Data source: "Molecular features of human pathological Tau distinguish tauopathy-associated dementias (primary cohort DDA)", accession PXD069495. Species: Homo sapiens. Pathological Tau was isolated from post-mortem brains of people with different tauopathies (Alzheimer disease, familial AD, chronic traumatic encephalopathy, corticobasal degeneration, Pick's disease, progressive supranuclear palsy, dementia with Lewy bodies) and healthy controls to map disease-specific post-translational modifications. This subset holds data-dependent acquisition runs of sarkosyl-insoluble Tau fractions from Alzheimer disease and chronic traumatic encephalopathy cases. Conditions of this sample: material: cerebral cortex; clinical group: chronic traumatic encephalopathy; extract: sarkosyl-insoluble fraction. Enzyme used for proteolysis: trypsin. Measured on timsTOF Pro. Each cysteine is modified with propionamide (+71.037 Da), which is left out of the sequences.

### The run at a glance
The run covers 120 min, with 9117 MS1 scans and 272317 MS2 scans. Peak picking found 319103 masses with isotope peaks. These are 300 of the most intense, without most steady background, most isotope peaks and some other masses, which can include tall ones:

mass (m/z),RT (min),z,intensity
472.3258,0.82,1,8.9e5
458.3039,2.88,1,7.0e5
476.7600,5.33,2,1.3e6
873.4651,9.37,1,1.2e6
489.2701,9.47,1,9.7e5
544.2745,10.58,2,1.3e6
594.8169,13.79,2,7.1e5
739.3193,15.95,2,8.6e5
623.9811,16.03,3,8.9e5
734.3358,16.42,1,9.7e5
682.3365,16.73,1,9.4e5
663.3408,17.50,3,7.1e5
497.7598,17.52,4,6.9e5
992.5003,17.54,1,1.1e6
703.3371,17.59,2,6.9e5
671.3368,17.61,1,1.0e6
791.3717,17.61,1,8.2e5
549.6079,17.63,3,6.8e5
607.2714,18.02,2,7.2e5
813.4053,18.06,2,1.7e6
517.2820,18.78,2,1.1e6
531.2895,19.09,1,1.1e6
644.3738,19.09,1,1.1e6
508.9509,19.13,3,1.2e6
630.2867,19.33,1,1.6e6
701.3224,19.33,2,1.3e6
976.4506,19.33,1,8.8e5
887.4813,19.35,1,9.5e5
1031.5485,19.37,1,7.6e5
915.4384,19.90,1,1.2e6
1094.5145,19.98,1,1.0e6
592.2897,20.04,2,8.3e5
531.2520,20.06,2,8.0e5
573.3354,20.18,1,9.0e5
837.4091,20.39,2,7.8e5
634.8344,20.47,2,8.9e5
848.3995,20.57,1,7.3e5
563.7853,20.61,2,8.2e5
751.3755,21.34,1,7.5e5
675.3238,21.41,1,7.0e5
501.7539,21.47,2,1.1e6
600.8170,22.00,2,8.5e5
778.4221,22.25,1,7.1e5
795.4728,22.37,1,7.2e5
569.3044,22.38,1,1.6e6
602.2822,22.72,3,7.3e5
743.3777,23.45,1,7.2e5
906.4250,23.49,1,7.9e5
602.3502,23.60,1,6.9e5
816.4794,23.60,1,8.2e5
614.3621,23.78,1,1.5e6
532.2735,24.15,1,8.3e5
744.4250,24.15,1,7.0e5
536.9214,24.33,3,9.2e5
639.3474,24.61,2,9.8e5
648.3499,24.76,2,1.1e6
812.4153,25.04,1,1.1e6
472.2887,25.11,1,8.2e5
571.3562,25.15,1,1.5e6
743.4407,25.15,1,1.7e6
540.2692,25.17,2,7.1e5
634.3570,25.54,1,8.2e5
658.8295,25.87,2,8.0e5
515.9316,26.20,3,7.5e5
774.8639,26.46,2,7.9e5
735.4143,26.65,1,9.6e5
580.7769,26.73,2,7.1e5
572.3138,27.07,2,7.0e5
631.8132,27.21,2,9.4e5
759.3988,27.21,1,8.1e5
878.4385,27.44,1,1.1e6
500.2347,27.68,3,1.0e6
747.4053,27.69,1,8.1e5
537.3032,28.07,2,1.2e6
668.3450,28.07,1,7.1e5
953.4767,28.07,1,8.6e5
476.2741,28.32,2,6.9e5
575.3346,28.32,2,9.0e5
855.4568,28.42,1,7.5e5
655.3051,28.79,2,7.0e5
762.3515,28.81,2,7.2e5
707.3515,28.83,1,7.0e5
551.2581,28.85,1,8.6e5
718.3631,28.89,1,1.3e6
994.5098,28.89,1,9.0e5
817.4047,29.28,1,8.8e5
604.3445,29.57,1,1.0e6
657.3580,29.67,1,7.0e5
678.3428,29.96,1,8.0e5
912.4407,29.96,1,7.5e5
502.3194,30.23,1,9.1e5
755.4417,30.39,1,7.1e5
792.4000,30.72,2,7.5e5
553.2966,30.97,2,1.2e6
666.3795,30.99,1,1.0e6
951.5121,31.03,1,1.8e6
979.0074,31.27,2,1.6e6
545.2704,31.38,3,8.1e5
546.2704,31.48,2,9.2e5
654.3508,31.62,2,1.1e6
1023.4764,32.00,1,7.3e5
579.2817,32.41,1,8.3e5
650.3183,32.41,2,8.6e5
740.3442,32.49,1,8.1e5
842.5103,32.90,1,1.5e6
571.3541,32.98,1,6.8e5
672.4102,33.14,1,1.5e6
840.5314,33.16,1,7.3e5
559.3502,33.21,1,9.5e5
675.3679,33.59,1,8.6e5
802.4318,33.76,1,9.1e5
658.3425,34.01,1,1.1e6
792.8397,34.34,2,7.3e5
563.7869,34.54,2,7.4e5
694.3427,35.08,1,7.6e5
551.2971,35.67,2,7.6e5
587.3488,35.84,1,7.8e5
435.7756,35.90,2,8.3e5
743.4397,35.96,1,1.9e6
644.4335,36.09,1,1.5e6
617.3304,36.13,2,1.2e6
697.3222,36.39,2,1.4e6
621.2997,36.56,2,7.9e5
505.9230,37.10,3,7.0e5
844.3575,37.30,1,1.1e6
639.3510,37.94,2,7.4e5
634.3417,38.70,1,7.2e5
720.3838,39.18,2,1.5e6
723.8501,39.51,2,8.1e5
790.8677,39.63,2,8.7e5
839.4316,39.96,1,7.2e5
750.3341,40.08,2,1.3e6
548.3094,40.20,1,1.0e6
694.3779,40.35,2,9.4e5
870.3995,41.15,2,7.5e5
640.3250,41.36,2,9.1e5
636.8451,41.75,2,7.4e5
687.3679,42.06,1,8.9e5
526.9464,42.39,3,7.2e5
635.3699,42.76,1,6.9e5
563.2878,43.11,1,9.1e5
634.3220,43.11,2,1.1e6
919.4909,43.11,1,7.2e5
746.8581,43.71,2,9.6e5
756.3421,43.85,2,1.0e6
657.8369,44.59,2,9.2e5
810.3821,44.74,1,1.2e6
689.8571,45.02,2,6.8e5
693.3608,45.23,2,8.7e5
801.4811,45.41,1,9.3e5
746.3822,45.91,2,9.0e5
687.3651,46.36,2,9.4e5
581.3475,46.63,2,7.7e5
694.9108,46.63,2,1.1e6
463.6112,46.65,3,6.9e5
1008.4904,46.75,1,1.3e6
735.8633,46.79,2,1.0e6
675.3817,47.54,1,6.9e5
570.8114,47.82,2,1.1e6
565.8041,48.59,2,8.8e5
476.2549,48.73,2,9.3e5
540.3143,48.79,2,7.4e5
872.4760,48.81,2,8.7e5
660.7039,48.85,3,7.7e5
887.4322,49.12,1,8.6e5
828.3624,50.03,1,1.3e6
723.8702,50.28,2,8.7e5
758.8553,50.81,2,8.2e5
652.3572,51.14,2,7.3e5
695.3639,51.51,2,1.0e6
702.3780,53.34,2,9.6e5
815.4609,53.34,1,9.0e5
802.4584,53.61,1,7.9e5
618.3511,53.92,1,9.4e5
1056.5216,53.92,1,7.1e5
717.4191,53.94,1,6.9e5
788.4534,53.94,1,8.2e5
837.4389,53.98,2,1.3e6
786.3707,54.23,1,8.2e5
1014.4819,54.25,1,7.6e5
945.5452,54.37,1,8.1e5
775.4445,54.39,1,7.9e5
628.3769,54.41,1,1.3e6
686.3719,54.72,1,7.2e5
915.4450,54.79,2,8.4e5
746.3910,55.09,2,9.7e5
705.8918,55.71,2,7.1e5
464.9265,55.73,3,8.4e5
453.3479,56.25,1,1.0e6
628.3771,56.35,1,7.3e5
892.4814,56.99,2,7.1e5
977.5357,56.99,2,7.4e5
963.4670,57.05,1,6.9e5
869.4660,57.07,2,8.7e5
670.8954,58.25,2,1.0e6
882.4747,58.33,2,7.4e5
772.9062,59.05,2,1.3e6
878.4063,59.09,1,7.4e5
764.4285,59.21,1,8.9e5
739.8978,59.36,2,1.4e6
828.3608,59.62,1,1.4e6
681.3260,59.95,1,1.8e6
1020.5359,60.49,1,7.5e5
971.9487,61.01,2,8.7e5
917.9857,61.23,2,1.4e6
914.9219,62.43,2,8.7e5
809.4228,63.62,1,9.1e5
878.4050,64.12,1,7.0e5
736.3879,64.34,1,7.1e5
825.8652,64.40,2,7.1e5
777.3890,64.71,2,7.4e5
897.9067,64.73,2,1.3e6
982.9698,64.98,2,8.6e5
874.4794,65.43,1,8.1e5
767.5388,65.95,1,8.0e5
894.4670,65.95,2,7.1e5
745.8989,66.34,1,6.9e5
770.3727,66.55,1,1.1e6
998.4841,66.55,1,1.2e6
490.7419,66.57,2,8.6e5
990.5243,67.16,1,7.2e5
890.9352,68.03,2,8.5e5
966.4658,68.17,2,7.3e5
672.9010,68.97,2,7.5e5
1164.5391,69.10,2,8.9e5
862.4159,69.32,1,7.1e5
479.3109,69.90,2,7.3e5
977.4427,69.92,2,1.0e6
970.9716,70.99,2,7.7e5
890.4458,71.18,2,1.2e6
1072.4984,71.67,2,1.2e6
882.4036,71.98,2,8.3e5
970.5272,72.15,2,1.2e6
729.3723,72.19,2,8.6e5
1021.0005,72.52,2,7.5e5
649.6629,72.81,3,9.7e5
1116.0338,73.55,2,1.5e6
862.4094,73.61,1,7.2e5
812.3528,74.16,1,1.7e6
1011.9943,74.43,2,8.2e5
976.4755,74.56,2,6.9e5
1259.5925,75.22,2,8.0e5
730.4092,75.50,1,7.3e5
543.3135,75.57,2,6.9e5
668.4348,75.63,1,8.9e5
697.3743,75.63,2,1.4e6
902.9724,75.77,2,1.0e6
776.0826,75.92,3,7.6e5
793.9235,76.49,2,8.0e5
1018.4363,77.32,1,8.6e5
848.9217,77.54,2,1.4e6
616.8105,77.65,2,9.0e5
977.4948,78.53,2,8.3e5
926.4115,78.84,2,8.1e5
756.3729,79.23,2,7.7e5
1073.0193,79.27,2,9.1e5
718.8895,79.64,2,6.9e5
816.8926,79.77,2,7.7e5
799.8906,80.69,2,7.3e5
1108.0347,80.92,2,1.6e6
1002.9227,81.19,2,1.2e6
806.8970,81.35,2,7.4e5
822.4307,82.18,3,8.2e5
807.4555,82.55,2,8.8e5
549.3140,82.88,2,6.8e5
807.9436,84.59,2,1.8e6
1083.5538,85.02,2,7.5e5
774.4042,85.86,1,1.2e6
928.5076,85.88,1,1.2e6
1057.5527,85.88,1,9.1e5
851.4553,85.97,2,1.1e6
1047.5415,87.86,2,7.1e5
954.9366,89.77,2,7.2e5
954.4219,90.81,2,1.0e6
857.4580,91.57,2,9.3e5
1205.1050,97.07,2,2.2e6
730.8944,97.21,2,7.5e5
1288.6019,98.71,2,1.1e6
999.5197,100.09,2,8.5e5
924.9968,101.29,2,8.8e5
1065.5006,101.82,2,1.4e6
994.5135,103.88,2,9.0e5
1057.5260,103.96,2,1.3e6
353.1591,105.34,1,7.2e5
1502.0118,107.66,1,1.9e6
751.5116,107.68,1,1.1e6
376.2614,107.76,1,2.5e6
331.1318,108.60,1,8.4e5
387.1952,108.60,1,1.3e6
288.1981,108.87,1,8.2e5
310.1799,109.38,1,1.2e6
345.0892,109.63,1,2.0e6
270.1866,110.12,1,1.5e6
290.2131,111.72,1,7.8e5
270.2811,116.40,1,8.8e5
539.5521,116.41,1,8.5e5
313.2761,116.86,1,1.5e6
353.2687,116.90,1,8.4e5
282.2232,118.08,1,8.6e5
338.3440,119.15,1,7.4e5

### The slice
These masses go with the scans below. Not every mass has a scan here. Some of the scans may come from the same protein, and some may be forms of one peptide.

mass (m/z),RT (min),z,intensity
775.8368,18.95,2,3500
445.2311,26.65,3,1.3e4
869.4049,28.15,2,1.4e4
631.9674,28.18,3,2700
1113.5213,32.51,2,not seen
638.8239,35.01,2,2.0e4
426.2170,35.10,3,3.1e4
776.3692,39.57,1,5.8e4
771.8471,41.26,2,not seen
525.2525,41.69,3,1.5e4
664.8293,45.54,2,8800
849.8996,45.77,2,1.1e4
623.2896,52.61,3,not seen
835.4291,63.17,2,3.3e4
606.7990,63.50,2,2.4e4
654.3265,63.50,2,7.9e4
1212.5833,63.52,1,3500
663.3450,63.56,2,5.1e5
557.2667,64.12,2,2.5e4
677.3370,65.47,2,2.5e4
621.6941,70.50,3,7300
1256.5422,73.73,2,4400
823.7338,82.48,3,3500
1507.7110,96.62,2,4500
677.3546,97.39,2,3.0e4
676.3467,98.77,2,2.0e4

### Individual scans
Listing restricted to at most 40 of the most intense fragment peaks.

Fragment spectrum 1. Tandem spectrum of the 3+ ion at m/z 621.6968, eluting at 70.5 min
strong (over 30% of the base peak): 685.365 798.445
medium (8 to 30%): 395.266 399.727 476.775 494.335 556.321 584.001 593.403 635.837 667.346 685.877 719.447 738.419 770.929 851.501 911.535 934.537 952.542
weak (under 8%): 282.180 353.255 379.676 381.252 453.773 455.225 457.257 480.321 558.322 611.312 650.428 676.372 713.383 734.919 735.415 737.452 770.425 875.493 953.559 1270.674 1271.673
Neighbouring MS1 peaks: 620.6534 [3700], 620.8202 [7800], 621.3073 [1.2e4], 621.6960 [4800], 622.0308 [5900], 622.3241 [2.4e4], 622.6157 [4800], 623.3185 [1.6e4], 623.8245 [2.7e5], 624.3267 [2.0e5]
Fragment matches: b8^2 (399.73), y8^2 (476.78), y6 (738.42), b8 (798.45), y7 (851.50), b9 (911.54), y8-H2O (934.54), y8 (952.54)
Putative peptide: GHAHPAKVLTLDIYLSK 60%; or another sequence or form 40%

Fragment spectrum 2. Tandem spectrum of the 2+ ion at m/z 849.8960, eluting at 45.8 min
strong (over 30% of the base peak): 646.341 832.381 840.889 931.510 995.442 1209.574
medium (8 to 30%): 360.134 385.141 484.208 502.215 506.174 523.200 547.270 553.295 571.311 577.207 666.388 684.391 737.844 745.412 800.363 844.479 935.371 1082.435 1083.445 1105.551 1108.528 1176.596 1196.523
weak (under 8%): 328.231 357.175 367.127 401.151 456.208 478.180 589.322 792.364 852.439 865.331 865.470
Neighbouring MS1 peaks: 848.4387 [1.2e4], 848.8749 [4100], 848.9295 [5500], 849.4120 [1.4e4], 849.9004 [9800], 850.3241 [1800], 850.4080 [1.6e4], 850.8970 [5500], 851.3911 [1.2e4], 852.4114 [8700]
Fragment matches: b3 (360.13), b4-NH3 (506.17), b4 (523.20), y5 (547.27), b5-NH3 (577.21), y6 (646.34), y7 (745.41), prec-H2O^2 (840.89), y8 (844.48), y9 (931.51), y10 (1105.55), y11 (1176.60)
Putative peptide: QGCYACSVVVDGEVK 99%
Probably co-isolated: VTSSITIYPSDSSSPR (2+), giving b6 (589.32), y8 (832.38), b8 (865.47), y9 (995.44), y10 (1108.53), y11 (1209.57)

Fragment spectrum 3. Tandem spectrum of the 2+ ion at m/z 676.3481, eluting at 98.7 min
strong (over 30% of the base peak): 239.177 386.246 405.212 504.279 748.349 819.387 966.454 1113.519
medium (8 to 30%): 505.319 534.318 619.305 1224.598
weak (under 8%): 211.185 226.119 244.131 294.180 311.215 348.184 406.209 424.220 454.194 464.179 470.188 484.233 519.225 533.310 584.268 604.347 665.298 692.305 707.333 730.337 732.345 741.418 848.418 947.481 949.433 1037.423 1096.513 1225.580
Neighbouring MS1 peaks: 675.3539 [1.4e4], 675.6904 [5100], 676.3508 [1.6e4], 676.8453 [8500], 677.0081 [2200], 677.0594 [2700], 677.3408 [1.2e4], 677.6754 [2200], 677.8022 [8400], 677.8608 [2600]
Fragment matches: b2 (239.18), y2-NH3 (244.13), y3 (348.18), b3 (386.25), y4 (405.21), y5 (504.28), a4 (505.32), b4 (533.31), b5 (604.35), y6 (619.31), y7-H2O (730.34), y7 (748.35), y8 (819.39), b7 (848.42), b8 (947.48), y9-NH3 (949.43), y9 (966.45), y10-NH3 (1096.51), y10 (1113.52)
Putative peptide: [Delta:H(2)C(2)]-LVFFAEDVGSNK 90%

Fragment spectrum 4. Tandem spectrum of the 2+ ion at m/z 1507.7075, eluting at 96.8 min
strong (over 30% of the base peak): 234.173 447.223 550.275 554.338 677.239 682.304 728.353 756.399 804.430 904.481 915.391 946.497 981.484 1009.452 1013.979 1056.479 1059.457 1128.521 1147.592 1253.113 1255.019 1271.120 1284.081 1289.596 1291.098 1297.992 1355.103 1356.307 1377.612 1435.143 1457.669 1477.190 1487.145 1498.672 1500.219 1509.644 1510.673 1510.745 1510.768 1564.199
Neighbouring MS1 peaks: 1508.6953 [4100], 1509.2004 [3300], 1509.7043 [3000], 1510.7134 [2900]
Fragment matches: y9 (1056.48), y25-NH3^2 (1435.14), prec-H2O^2 (1498.67)
Putative peptide: QVEVDAQQCMLEILDTAGTEQFTAM[Oxidation]R 60%; or another sequence or form 40%

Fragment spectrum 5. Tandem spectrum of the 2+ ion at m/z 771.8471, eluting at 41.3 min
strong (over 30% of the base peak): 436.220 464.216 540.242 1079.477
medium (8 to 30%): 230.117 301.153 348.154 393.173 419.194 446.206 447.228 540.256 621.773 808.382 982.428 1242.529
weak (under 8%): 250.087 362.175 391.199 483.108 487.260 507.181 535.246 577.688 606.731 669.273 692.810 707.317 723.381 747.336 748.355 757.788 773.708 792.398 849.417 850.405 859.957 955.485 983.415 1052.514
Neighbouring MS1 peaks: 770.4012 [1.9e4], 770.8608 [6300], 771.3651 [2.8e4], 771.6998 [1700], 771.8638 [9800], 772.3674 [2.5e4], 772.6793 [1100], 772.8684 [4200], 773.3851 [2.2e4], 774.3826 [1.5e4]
Fragment matches: b3 (230.12), b4 (301.15), a5 (436.22), b5-H2O (446.21), b5 (464.22), y4 (487.26), y8^2 (540.24), y9^2 (621.77), y11^2 (692.81), y6 (808.38), y7 (982.43), y8 (1079.48), y9 (1242.53)
Putative peptide: TGAAYPCFCSPQR 99%

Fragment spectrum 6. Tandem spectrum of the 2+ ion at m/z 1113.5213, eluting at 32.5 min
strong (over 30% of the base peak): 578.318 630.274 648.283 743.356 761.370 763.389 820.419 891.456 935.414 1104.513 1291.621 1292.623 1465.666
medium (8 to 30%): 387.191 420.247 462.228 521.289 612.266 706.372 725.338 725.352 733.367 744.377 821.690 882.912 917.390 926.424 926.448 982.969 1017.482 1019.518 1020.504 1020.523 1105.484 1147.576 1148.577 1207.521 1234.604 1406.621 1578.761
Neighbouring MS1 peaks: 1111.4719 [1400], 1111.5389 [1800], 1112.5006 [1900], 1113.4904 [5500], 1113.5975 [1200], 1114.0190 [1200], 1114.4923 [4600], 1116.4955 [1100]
Fragment matches: internal-ISGE (387.19), y4 (420.25), b5 (462.23), y5 (521.29), y6 (578.32), b7-H2O (630.27), b7 (648.28), y8 (706.37), a8 (733.37), b8-H2O (743.36), b8 (761.37), y9 (763.39), y10 (820.42), y19^2 (882.91), y11 (891.46), b9-H2O (917.39), y20^2 (926.42), b9 (935.41), y21^2 (982.97), y22-H2O^2 (1017.48), y12 (1019.52), y12 13C (1020.52), prec-H2O^2 (1104.51), y13 (1147.58), y13 13C (1148.58), b12 (1207.52), y14 (1234.60), y15 (1291.62), y15 13C (1292.62), b14 (1406.62), y16 (1465.67), y17 (1578.76)
Putative peptide: SSSISGEICGSQQAGGGAGTTTAK 99%

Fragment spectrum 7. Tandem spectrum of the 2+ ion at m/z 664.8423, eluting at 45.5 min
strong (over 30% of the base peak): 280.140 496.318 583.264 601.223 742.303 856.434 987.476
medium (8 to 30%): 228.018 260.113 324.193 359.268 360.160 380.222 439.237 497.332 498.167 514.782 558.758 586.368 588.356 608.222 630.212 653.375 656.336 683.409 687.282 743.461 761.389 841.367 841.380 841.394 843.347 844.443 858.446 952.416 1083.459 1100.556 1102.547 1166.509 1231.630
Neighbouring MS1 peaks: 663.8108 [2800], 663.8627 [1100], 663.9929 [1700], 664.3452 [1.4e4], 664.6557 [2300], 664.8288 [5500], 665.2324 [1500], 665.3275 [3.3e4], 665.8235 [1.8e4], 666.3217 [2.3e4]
Fragment matches: b3-H2O (324.19), y3 (359.27), internal-LMD (360.16), y4 (496.32), y7 (856.43), y8 (987.48), y9 (1100.56)
Putative peptide: EVLMDCAHLVK 99%

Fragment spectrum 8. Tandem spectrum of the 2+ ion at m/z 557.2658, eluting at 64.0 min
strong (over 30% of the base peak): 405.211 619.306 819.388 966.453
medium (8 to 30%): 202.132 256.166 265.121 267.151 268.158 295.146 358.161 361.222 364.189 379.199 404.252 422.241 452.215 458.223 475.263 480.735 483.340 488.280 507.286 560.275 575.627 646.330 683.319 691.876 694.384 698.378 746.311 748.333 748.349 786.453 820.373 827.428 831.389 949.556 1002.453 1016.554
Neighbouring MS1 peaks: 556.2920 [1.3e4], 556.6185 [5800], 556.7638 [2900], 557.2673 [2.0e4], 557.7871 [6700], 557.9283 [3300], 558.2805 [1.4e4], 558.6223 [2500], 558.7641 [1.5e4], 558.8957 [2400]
Compared with scan 3, the neutral mass is about 238.16 Da lighter. Recurring here: scan 3's y4, y6, y7, y8 and y9. Shifted by that mass: scan 3's b4 to 295.15 (b2 here).
Fragment matches: a2 (267.15), b2 (295.15), y4 (405.21), y6 (619.31), b7-H2O (748.33), y7 (748.35), y8 (819.39), y9 (966.45)
Putative peptide: FFAEDVGSNK 99%

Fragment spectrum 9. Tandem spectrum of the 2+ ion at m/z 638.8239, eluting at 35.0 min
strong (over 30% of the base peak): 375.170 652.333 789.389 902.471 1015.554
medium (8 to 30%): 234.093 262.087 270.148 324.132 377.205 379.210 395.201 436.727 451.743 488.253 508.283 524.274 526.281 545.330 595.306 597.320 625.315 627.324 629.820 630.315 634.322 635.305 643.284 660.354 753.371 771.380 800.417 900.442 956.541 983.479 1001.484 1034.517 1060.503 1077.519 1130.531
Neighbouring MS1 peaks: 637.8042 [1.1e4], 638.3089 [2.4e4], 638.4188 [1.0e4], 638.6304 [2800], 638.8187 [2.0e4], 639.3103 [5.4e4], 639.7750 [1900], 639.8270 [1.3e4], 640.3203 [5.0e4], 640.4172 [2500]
Fragment matches: a2 (234.09), b2 (262.09), b3 (375.17), y3 (377.21), internal-LHQ (379.21), y6^2 (395.20), y7^2 (451.74), b4 (488.25), y8^2 (508.28), y4 (524.27), internal-LHQF (526.28), y9^2 (595.31), a5 (597.32), b5 (625.32), prec-H2O^2 (629.82), prec-NH3^2 (630.32), y5-H2O (634.32), y5-NH3 (635.31), y5 (652.33), b6 (753.37), y6-H2O (771.38), y6 (789.39), b7 (900.44), y7 (902.47), b8-H2O (983.48), b8 (1001.48), y8 (1015.55), b9 (1130.53)
Putative peptide: SCLLHQFTEK 99%

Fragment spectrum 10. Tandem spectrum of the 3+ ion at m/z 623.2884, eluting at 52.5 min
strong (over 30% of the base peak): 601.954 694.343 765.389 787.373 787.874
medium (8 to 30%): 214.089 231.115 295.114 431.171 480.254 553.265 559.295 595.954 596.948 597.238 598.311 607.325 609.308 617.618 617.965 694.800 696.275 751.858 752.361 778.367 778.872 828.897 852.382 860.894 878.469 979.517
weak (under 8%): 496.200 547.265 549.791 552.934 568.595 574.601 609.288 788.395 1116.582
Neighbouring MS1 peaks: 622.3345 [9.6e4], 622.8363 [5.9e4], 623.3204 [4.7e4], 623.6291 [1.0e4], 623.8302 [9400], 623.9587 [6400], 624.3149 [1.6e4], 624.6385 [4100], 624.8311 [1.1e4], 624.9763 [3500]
Fragment matches: b2-CH4SO (231.12), b2 (295.11), y4 (480.25), y10-H2O^2 (549.79), y11-H2O^2 (598.31), prec-CH4SO^3 (601.95), y11^2 (607.33), y5 (609.31), prec-NH3^3 (617.62), y12^2 (694.34), b12^2 (694.80), y13^2 (751.86), y13^2 13C (752.36), y7 (765.39), y14-H2O^2 (778.37), y14-NH3^2 (778.87), y14^2 (787.37), y14^2 13C (787.87), y15-CH4SO^2 (828.90), y15-NH3^2 (852.38), y15^2 (860.89), y8 (878.47), y9 (979.52), y10 (1116.58)
Putative peptide: FM[Oxidation]ADCPHTIGVEFGTR 99%

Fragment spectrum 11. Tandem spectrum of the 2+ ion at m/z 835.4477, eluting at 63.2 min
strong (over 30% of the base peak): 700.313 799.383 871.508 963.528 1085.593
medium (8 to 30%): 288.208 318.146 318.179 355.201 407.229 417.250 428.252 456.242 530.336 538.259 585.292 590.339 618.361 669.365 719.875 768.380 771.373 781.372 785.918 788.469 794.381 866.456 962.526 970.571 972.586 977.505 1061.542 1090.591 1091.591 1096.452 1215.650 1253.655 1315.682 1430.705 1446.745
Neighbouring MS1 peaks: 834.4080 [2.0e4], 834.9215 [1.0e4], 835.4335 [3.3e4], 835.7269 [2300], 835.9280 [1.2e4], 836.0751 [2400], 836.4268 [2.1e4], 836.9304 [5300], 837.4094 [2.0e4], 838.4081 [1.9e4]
Fragment matches: y3 (318.18), y4 (417.25), y5 (530.34), b5 (585.29), b6 (700.31), b7-H2O (781.37), b7 (799.38), y8 (871.51), y9 (970.57), y10 (1085.59), b11 (1253.66)
Putative peptide: [Delta:H(2)C(2)]-VKDTDDVPMILVGNK 25%; or another sequence or form 75%

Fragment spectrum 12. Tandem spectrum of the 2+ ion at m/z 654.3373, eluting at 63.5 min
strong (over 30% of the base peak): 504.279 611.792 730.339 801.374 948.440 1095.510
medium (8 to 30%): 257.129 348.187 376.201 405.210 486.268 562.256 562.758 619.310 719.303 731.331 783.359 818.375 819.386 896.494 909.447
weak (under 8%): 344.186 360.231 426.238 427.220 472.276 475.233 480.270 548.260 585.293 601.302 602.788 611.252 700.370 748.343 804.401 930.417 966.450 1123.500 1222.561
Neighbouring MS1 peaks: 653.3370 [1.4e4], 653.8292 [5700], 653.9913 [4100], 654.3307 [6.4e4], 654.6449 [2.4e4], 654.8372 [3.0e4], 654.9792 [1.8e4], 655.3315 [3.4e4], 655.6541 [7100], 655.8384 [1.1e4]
Fragment matches: none
Putative peptide: not identified

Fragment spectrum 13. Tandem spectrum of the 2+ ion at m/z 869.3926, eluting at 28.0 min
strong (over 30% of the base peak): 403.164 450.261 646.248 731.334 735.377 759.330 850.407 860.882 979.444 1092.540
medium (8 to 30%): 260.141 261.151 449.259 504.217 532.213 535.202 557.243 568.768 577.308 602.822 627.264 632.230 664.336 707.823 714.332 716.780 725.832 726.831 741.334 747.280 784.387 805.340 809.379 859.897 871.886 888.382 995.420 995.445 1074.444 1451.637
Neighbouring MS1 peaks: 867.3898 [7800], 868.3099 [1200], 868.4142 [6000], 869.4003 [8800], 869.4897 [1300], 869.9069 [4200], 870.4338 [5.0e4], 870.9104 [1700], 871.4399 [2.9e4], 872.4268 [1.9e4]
Fragment matches: a2 (260.14), b3 (403.16), y3 (449.26), b4 (532.21), y4 (577.31), b5 (646.25), y5 (664.34), y12^2 (725.83), a6 (731.33), y6 (735.38), b6-H2O (741.33), b6 (759.33), y7 (850.41), prec-NH3^2 (860.88), b7 (888.38), y8 (979.44), b9 (1074.44), y9 (1092.54)
Putative peptide: CLDENLEDASQCKK 99%

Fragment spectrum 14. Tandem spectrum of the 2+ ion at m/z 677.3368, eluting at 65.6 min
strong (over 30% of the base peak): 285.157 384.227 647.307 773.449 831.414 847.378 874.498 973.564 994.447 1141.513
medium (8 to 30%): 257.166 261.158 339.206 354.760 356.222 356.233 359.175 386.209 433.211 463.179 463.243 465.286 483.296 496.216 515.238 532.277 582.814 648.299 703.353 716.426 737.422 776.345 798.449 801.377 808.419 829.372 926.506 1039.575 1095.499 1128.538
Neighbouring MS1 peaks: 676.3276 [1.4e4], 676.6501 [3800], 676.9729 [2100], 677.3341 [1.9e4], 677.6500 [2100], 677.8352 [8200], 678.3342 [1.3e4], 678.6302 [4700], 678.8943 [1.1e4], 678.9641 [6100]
Fragment matches: y2 (261.16), y4 (433.21), y5-NH3 (515.24), y5 (532.28), y6 (647.31), y7 (776.35), y8-H2O (829.37), y8 (847.38), y9 (994.45), y10 (1141.51)
Putative peptide: LVFFAEDVGS[Formyl]NK 85%; or another sequence or form 15%

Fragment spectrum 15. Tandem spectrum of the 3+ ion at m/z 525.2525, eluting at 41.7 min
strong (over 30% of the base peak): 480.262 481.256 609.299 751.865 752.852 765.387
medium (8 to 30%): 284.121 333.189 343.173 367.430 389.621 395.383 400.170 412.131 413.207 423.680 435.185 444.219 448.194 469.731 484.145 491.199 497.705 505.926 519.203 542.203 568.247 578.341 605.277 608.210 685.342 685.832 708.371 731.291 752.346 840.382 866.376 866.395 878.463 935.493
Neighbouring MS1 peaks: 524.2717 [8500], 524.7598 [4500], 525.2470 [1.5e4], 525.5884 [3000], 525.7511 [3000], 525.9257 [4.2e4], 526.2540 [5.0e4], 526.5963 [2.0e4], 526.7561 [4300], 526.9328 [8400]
Against scan 10, this peptide measures about 294.11 Da lighter. Recurring here: that scan's y4, y5, y7, y8 and y13^2.
Fragment matches: y3 (333.19), internal-EFGT (435.19), y4 (480.26), y9-H2O^2 (481.26), y5 (609.30), y12-H2O^2 (685.34), y12-NH3^2 (685.83), y6 (708.37), y13^2 (751.87), y7 (765.39), b8 (866.38), y8 (878.46)
Putative peptide: ADCPHTIGVEFGTR 99%

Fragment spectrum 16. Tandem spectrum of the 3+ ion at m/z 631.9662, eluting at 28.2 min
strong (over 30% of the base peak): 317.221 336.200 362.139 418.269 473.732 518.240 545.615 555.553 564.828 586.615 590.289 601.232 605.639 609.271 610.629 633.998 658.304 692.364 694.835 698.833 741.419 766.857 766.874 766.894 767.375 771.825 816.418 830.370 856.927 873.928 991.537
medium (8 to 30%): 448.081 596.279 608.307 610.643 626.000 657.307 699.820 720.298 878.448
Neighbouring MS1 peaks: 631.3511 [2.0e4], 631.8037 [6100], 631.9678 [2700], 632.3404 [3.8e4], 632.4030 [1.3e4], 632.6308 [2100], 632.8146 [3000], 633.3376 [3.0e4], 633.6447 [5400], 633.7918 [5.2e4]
Fragment matches: y3 (317.22), b3 (362.14), y4 (418.27), b5-CH4SO (601.23), prec-CH4SO^3 (610.63), y6 (741.42), y12^2 (766.87), y12^2 13C (767.38), y13^2 (816.42), y14^2 (873.93), y7 (878.45), y8 (991.54)
Putative peptide: M[Oxidation]DVCETHLHWHTVAK 99%

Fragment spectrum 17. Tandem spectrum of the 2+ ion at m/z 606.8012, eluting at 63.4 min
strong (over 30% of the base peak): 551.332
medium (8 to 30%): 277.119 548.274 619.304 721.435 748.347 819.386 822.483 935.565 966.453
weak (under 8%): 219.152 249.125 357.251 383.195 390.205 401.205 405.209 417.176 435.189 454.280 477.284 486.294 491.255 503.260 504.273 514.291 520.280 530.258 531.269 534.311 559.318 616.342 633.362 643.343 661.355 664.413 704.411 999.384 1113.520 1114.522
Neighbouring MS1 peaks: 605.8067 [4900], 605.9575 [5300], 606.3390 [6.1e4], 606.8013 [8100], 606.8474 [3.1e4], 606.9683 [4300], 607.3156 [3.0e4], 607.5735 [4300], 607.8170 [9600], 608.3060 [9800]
Compared with scan 8, the neutral mass is about 99.07 Da heavier. The peaks in common include that scan's y4, y6, y7, y8 and y9.
Fragment matches: a2 (219.15), y4 (405.21), y5 (504.27), y6 (619.30), y7 (748.35), y8 (819.39), y9 (966.45), y10 (1113.52)
Putative peptide: VFFAEDVGSNK 99%

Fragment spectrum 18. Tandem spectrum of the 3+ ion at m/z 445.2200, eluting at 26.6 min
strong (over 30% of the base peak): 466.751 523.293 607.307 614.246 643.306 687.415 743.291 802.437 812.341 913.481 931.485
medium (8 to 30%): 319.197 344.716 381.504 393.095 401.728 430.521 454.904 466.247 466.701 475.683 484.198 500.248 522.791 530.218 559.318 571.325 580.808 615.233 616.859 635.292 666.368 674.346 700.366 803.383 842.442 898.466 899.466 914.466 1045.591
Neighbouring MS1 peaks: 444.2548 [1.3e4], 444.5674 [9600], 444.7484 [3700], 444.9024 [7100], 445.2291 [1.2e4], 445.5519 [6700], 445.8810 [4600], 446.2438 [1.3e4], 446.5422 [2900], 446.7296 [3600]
Fragment matches: y7^2 (401.73), y8^2 (466.25), b7^2 (466.70), internal-DERV (500.25), y9^2 (522.79), internal-EDER (530.22), y6 (687.42), y7 (802.44), y8-H2O (913.48), y8-NH3 (914.47), y8 (931.49)
Putative peptide: CDLEDERVVGK 99%

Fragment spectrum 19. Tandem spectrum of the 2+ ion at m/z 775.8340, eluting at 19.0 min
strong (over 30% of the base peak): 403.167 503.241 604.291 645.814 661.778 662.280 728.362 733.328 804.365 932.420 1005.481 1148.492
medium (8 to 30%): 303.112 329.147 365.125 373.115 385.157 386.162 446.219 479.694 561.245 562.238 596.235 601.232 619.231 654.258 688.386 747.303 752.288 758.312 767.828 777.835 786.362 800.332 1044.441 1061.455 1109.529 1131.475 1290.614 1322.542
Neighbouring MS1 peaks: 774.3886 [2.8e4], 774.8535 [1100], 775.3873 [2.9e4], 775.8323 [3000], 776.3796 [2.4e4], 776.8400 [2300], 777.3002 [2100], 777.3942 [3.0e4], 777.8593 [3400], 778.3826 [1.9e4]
Fragment matches: internal-EQA (329.15), b3-H2O (385.16), b3 (403.17), y3 (446.22), y4 (503.24), b5-H2O (601.23), y5 (604.29), b5 (619.23), y11^2 (661.78), y11^2 13C (662.28), y6 (733.33), b6 (747.30), y7-H2O (786.36), b7-H2O (800.33), y7 (804.37), y8 (932.42), y9-NH3 (1044.44), y9 (1061.46), y10-NH3 (1131.48), y10 (1148.49), y11 (1322.54)
Putative peptide: EVCSEQAETGPCR 99%

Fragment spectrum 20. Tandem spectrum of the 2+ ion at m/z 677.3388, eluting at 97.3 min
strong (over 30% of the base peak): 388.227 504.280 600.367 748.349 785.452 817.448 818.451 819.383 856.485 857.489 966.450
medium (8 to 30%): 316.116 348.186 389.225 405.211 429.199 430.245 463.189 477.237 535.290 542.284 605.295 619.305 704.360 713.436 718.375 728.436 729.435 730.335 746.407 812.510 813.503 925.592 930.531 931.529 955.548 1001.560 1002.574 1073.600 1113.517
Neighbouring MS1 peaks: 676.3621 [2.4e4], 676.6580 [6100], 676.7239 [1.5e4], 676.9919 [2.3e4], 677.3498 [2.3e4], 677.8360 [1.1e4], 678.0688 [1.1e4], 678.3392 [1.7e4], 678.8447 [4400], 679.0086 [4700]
Relative to scan 3, the neutral mass is about 1.98 Da heavier. The peaks in common include scan 3's y3, y4, y5, y6, y7, y8, y9 and y10. Shifted by that mass: scan 3's b3 to 388.23, b4 to 535.29.
Fragment matches: internal-AED (316.12), y3 (348.19), b3 (388.23), y4 (405.21), y5 (504.28), b4 (535.29), y6 (619.31), y7-H2O (730.34), y7 (748.35), y8 (819.38), y9 (966.45), y10 (1113.52)
Putative peptide: [Formyl]-LVFFAEDVGSNK 90%

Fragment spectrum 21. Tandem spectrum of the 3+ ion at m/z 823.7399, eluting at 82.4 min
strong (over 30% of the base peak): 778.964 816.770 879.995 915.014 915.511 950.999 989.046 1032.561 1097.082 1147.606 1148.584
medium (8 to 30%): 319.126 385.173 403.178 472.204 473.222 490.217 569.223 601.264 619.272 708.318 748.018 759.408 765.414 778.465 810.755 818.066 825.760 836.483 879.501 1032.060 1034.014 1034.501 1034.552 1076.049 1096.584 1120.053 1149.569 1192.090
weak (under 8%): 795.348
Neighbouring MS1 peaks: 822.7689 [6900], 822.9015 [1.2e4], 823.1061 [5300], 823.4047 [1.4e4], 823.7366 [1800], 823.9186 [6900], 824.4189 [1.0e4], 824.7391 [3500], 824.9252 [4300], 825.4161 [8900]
Fragment matches: none
Putative peptide: unknown

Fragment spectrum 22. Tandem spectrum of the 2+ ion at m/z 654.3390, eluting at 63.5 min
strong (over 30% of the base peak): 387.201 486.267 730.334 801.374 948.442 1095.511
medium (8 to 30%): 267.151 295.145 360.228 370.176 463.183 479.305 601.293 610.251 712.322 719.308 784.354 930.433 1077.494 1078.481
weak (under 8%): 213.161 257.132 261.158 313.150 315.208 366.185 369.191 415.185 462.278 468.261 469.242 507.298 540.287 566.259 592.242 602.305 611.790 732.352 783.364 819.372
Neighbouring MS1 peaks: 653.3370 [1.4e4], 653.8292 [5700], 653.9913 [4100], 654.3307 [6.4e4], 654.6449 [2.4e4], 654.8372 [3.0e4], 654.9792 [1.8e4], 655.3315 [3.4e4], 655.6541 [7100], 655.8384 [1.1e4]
Against scan 14, the neutral mass is about 46.00 Da lighter. The peaks in common include scan 14's y2. Shifted by that mass: scan 14's y7 to 730.33, y8 to 801.37, y9 to 948.44, y10 to 1095.51.
Fragment matches: b2 (213.16), y2 (261.16), internal-FF-CO (267.15), internal-FF (295.15), y3-NH3 (313.15), b3 (360.23), y4-H2O (369.19), y4-NH3 (370.18), y4 (387.20), internal-AEDV (415.19), internal-FAED (463.18), y5-H2O (468.26), y5-NH3 (469.24), a4 (479.31), y5 (486.27), b4 (507.30), y6 (601.29), y7-H2O (712.32), y7 (730.33), y8-H2O (783.36), y8-NH3 (784.35), y8 (801.37), y9-H2O (930.43), y9 (948.44), y10-H2O (1077.49), y10-NH3 (1078.48), y10 (1095.51)
Putative peptide: LVFFAEDVGS[Dehydrated]NK 90%

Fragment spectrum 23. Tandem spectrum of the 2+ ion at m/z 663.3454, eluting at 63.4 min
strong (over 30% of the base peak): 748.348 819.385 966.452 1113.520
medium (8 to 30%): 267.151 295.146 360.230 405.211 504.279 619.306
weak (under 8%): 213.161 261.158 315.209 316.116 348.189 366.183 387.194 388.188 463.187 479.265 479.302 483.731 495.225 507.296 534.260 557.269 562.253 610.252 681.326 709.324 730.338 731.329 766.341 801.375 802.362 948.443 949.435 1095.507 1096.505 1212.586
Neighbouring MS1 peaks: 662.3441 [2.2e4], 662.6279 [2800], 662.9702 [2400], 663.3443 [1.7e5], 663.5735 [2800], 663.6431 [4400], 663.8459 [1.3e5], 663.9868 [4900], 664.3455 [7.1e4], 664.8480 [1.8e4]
Compared with scan 22, this peptide measures about 18.01 Da heavier. Recurring here: scan 22's b2, b3, b4 and y2. Shifted by that mass: that scan's y4 to 405.21, y5 to 504.28, y6 to 619.31, y7 to 748.35, y8 to 819.39.
Fragment matches: b2 (213.16), y2 (261.16), internal-FF-CO (267.15), internal-FF (295.15), internal-AED (316.12), y3 (348.19), b3 (360.23), internal-FFA (366.18), y4-H2O (387.19), y4-NH3 (388.19), y4 (405.21), internal-FAED (463.19), a4 (479.30), y9^2 (483.73), internal-FFAE (495.23), y5 (504.28), b4 (507.30), y10^2 (557.27), y6 (619.31), y7-H2O (730.34), y7-NH3 (731.33), y7 (748.35), y8-H2O (801.38), y8-NH3 (802.36), y8 (819.39), y9-H2O (948.44), y9-NH3 (949.44), y9 (966.45), y10-H2O (1095.51), y10-NH3 (1096.51), y10 (1113.52), y11 (1212.59)
Putative peptide: LVFFAEDVGSNK 99%

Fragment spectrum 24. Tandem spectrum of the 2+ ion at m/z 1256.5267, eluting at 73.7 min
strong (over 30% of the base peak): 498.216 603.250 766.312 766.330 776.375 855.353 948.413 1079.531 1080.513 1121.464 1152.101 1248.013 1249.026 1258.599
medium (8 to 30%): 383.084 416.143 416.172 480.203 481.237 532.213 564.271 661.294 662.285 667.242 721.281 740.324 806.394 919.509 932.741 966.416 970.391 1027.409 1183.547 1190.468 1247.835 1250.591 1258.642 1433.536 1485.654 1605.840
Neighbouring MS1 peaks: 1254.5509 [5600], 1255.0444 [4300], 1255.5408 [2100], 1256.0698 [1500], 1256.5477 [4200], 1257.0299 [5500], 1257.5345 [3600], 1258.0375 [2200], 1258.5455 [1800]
Fragment matches: b4 (532.21), b5 (603.25), y6 (740.32), b6 (766.31), y7 (855.35), b8-H2O (948.41), b8 (966.42), y8 (970.39), y9 (1027.41), y10 (1190.47), prec-NH3^2 (1248.01), y12 (1433.54), b12 (1485.65)
Putative peptide: CVEEAYSLLNEYGDDM[Oxidation]YGPEK 99%

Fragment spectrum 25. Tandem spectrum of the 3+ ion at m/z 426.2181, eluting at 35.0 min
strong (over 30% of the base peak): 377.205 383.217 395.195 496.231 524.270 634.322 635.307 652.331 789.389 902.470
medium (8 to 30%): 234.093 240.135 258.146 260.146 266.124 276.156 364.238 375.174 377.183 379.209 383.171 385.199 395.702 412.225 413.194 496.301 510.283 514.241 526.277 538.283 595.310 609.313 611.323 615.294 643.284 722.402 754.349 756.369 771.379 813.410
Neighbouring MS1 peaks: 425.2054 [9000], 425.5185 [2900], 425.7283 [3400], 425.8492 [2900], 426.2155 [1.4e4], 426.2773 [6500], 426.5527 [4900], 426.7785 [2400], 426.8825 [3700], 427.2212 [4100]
The same neutral mass as scan 9, in a different charge state and at about the same time. Shared peaks include that scan's b3, y3, y4, y5, y6, y6^2, y7 and y9^2.
Fragment matches: a2 (234.09), y2-H2O (258.15), internal-HQ (266.12), y2 (276.16), internal-LLH (364.24), b3 (375.17), b6^2 (377.18), y3 (377.21), internal-LHQ (379.21), y6^2 (395.20), internal-HQF (413.19), internal-HQFT (514.24), y4 (524.27), internal-LHQF (526.28), internal-CLLH (538.28), y9^2 (595.31), y5-H2O (634.32), y5-NH3 (635.31), y5 (652.33), y6-H2O (771.38), y6 (789.39), y7 (902.47)
Putative peptide: SCLLHQFTEK 99%

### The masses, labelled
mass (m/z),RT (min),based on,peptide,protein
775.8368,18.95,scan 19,EVCSEQAETGPCR,APP
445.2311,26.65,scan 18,CDLEDERVVGK,RAP1B (or a close relative)
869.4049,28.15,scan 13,CLDENLEDASQCKK,COA6
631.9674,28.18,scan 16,M[Oxidation]DVCETHLHWHTVAK,APP
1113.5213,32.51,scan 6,SSSISGEICGSQQAGGGAGTTTAK,RIMS3
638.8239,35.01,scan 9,SCLLHQFTEK,RAB14
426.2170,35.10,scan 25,SCLLHQFTEK,RAB14
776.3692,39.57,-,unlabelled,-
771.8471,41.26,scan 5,TGAAYPCFCSPQR,EARS2
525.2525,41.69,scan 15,ADCPHTIGVEFGTR,RAB14
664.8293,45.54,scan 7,EVLMDCAHLVK,CCDC25
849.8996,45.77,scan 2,QGCYACSVVVDGEVK,PIK3R1
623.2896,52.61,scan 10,FM[Oxidation]ADCPHTIGVEFGTR,RAB14
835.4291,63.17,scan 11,[Delta:H(2)C(2)]-VKDTDDVPMILVGNK (only a guess),"RAP1B (or a close relative), if the peptide is right"
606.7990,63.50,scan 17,VFFAEDVGSNK,APP
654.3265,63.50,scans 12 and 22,LVFFAEDVGS[Dehydrated]NK,APP
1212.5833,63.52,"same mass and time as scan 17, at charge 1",VFFAEDVGSNK,APP
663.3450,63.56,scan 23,LVFFAEDVGSNK,APP
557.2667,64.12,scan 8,FFAEDVGSNK,APP
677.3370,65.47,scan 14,LVFFAEDVGS[Formyl]NK,APP
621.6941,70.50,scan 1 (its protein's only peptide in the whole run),GHAHPAKVLTLDIYLSK (uncertain),"CRYBG1, if the peptide is right (rests on one peptide)"
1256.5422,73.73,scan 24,CVEEAYSLLNEYGDDM[Oxidation]YGPEK,THUMPD1
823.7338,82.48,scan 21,unlabelled,-
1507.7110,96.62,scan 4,QVEVDAQQCMLEILDTAGTEQFTAM[Oxidation]R (uncertain),"RAP1B (or a close relative), if the peptide is right"
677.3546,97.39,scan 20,[Formyl]-LVFFAEDVGSNK,APP
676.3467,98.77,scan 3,[Delta:H(2)C(2)]-LVFFAEDVGSNK,APP

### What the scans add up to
- Scans 3, 8, 14, 16, 17, 19, 20, 22 and 23: 5 peptides of Amyloid-beta precursor protein (APP, P05067). These scans cover residues 141-155, 289-301 and 688-699 of its 770 residues.
- Scans 9, 10, 15 and 25: 3 peptides of Ras-related protein Rab-14 (RAB14, P61106). These scans cover residues 25-34 and 36-51 of its 215 residues.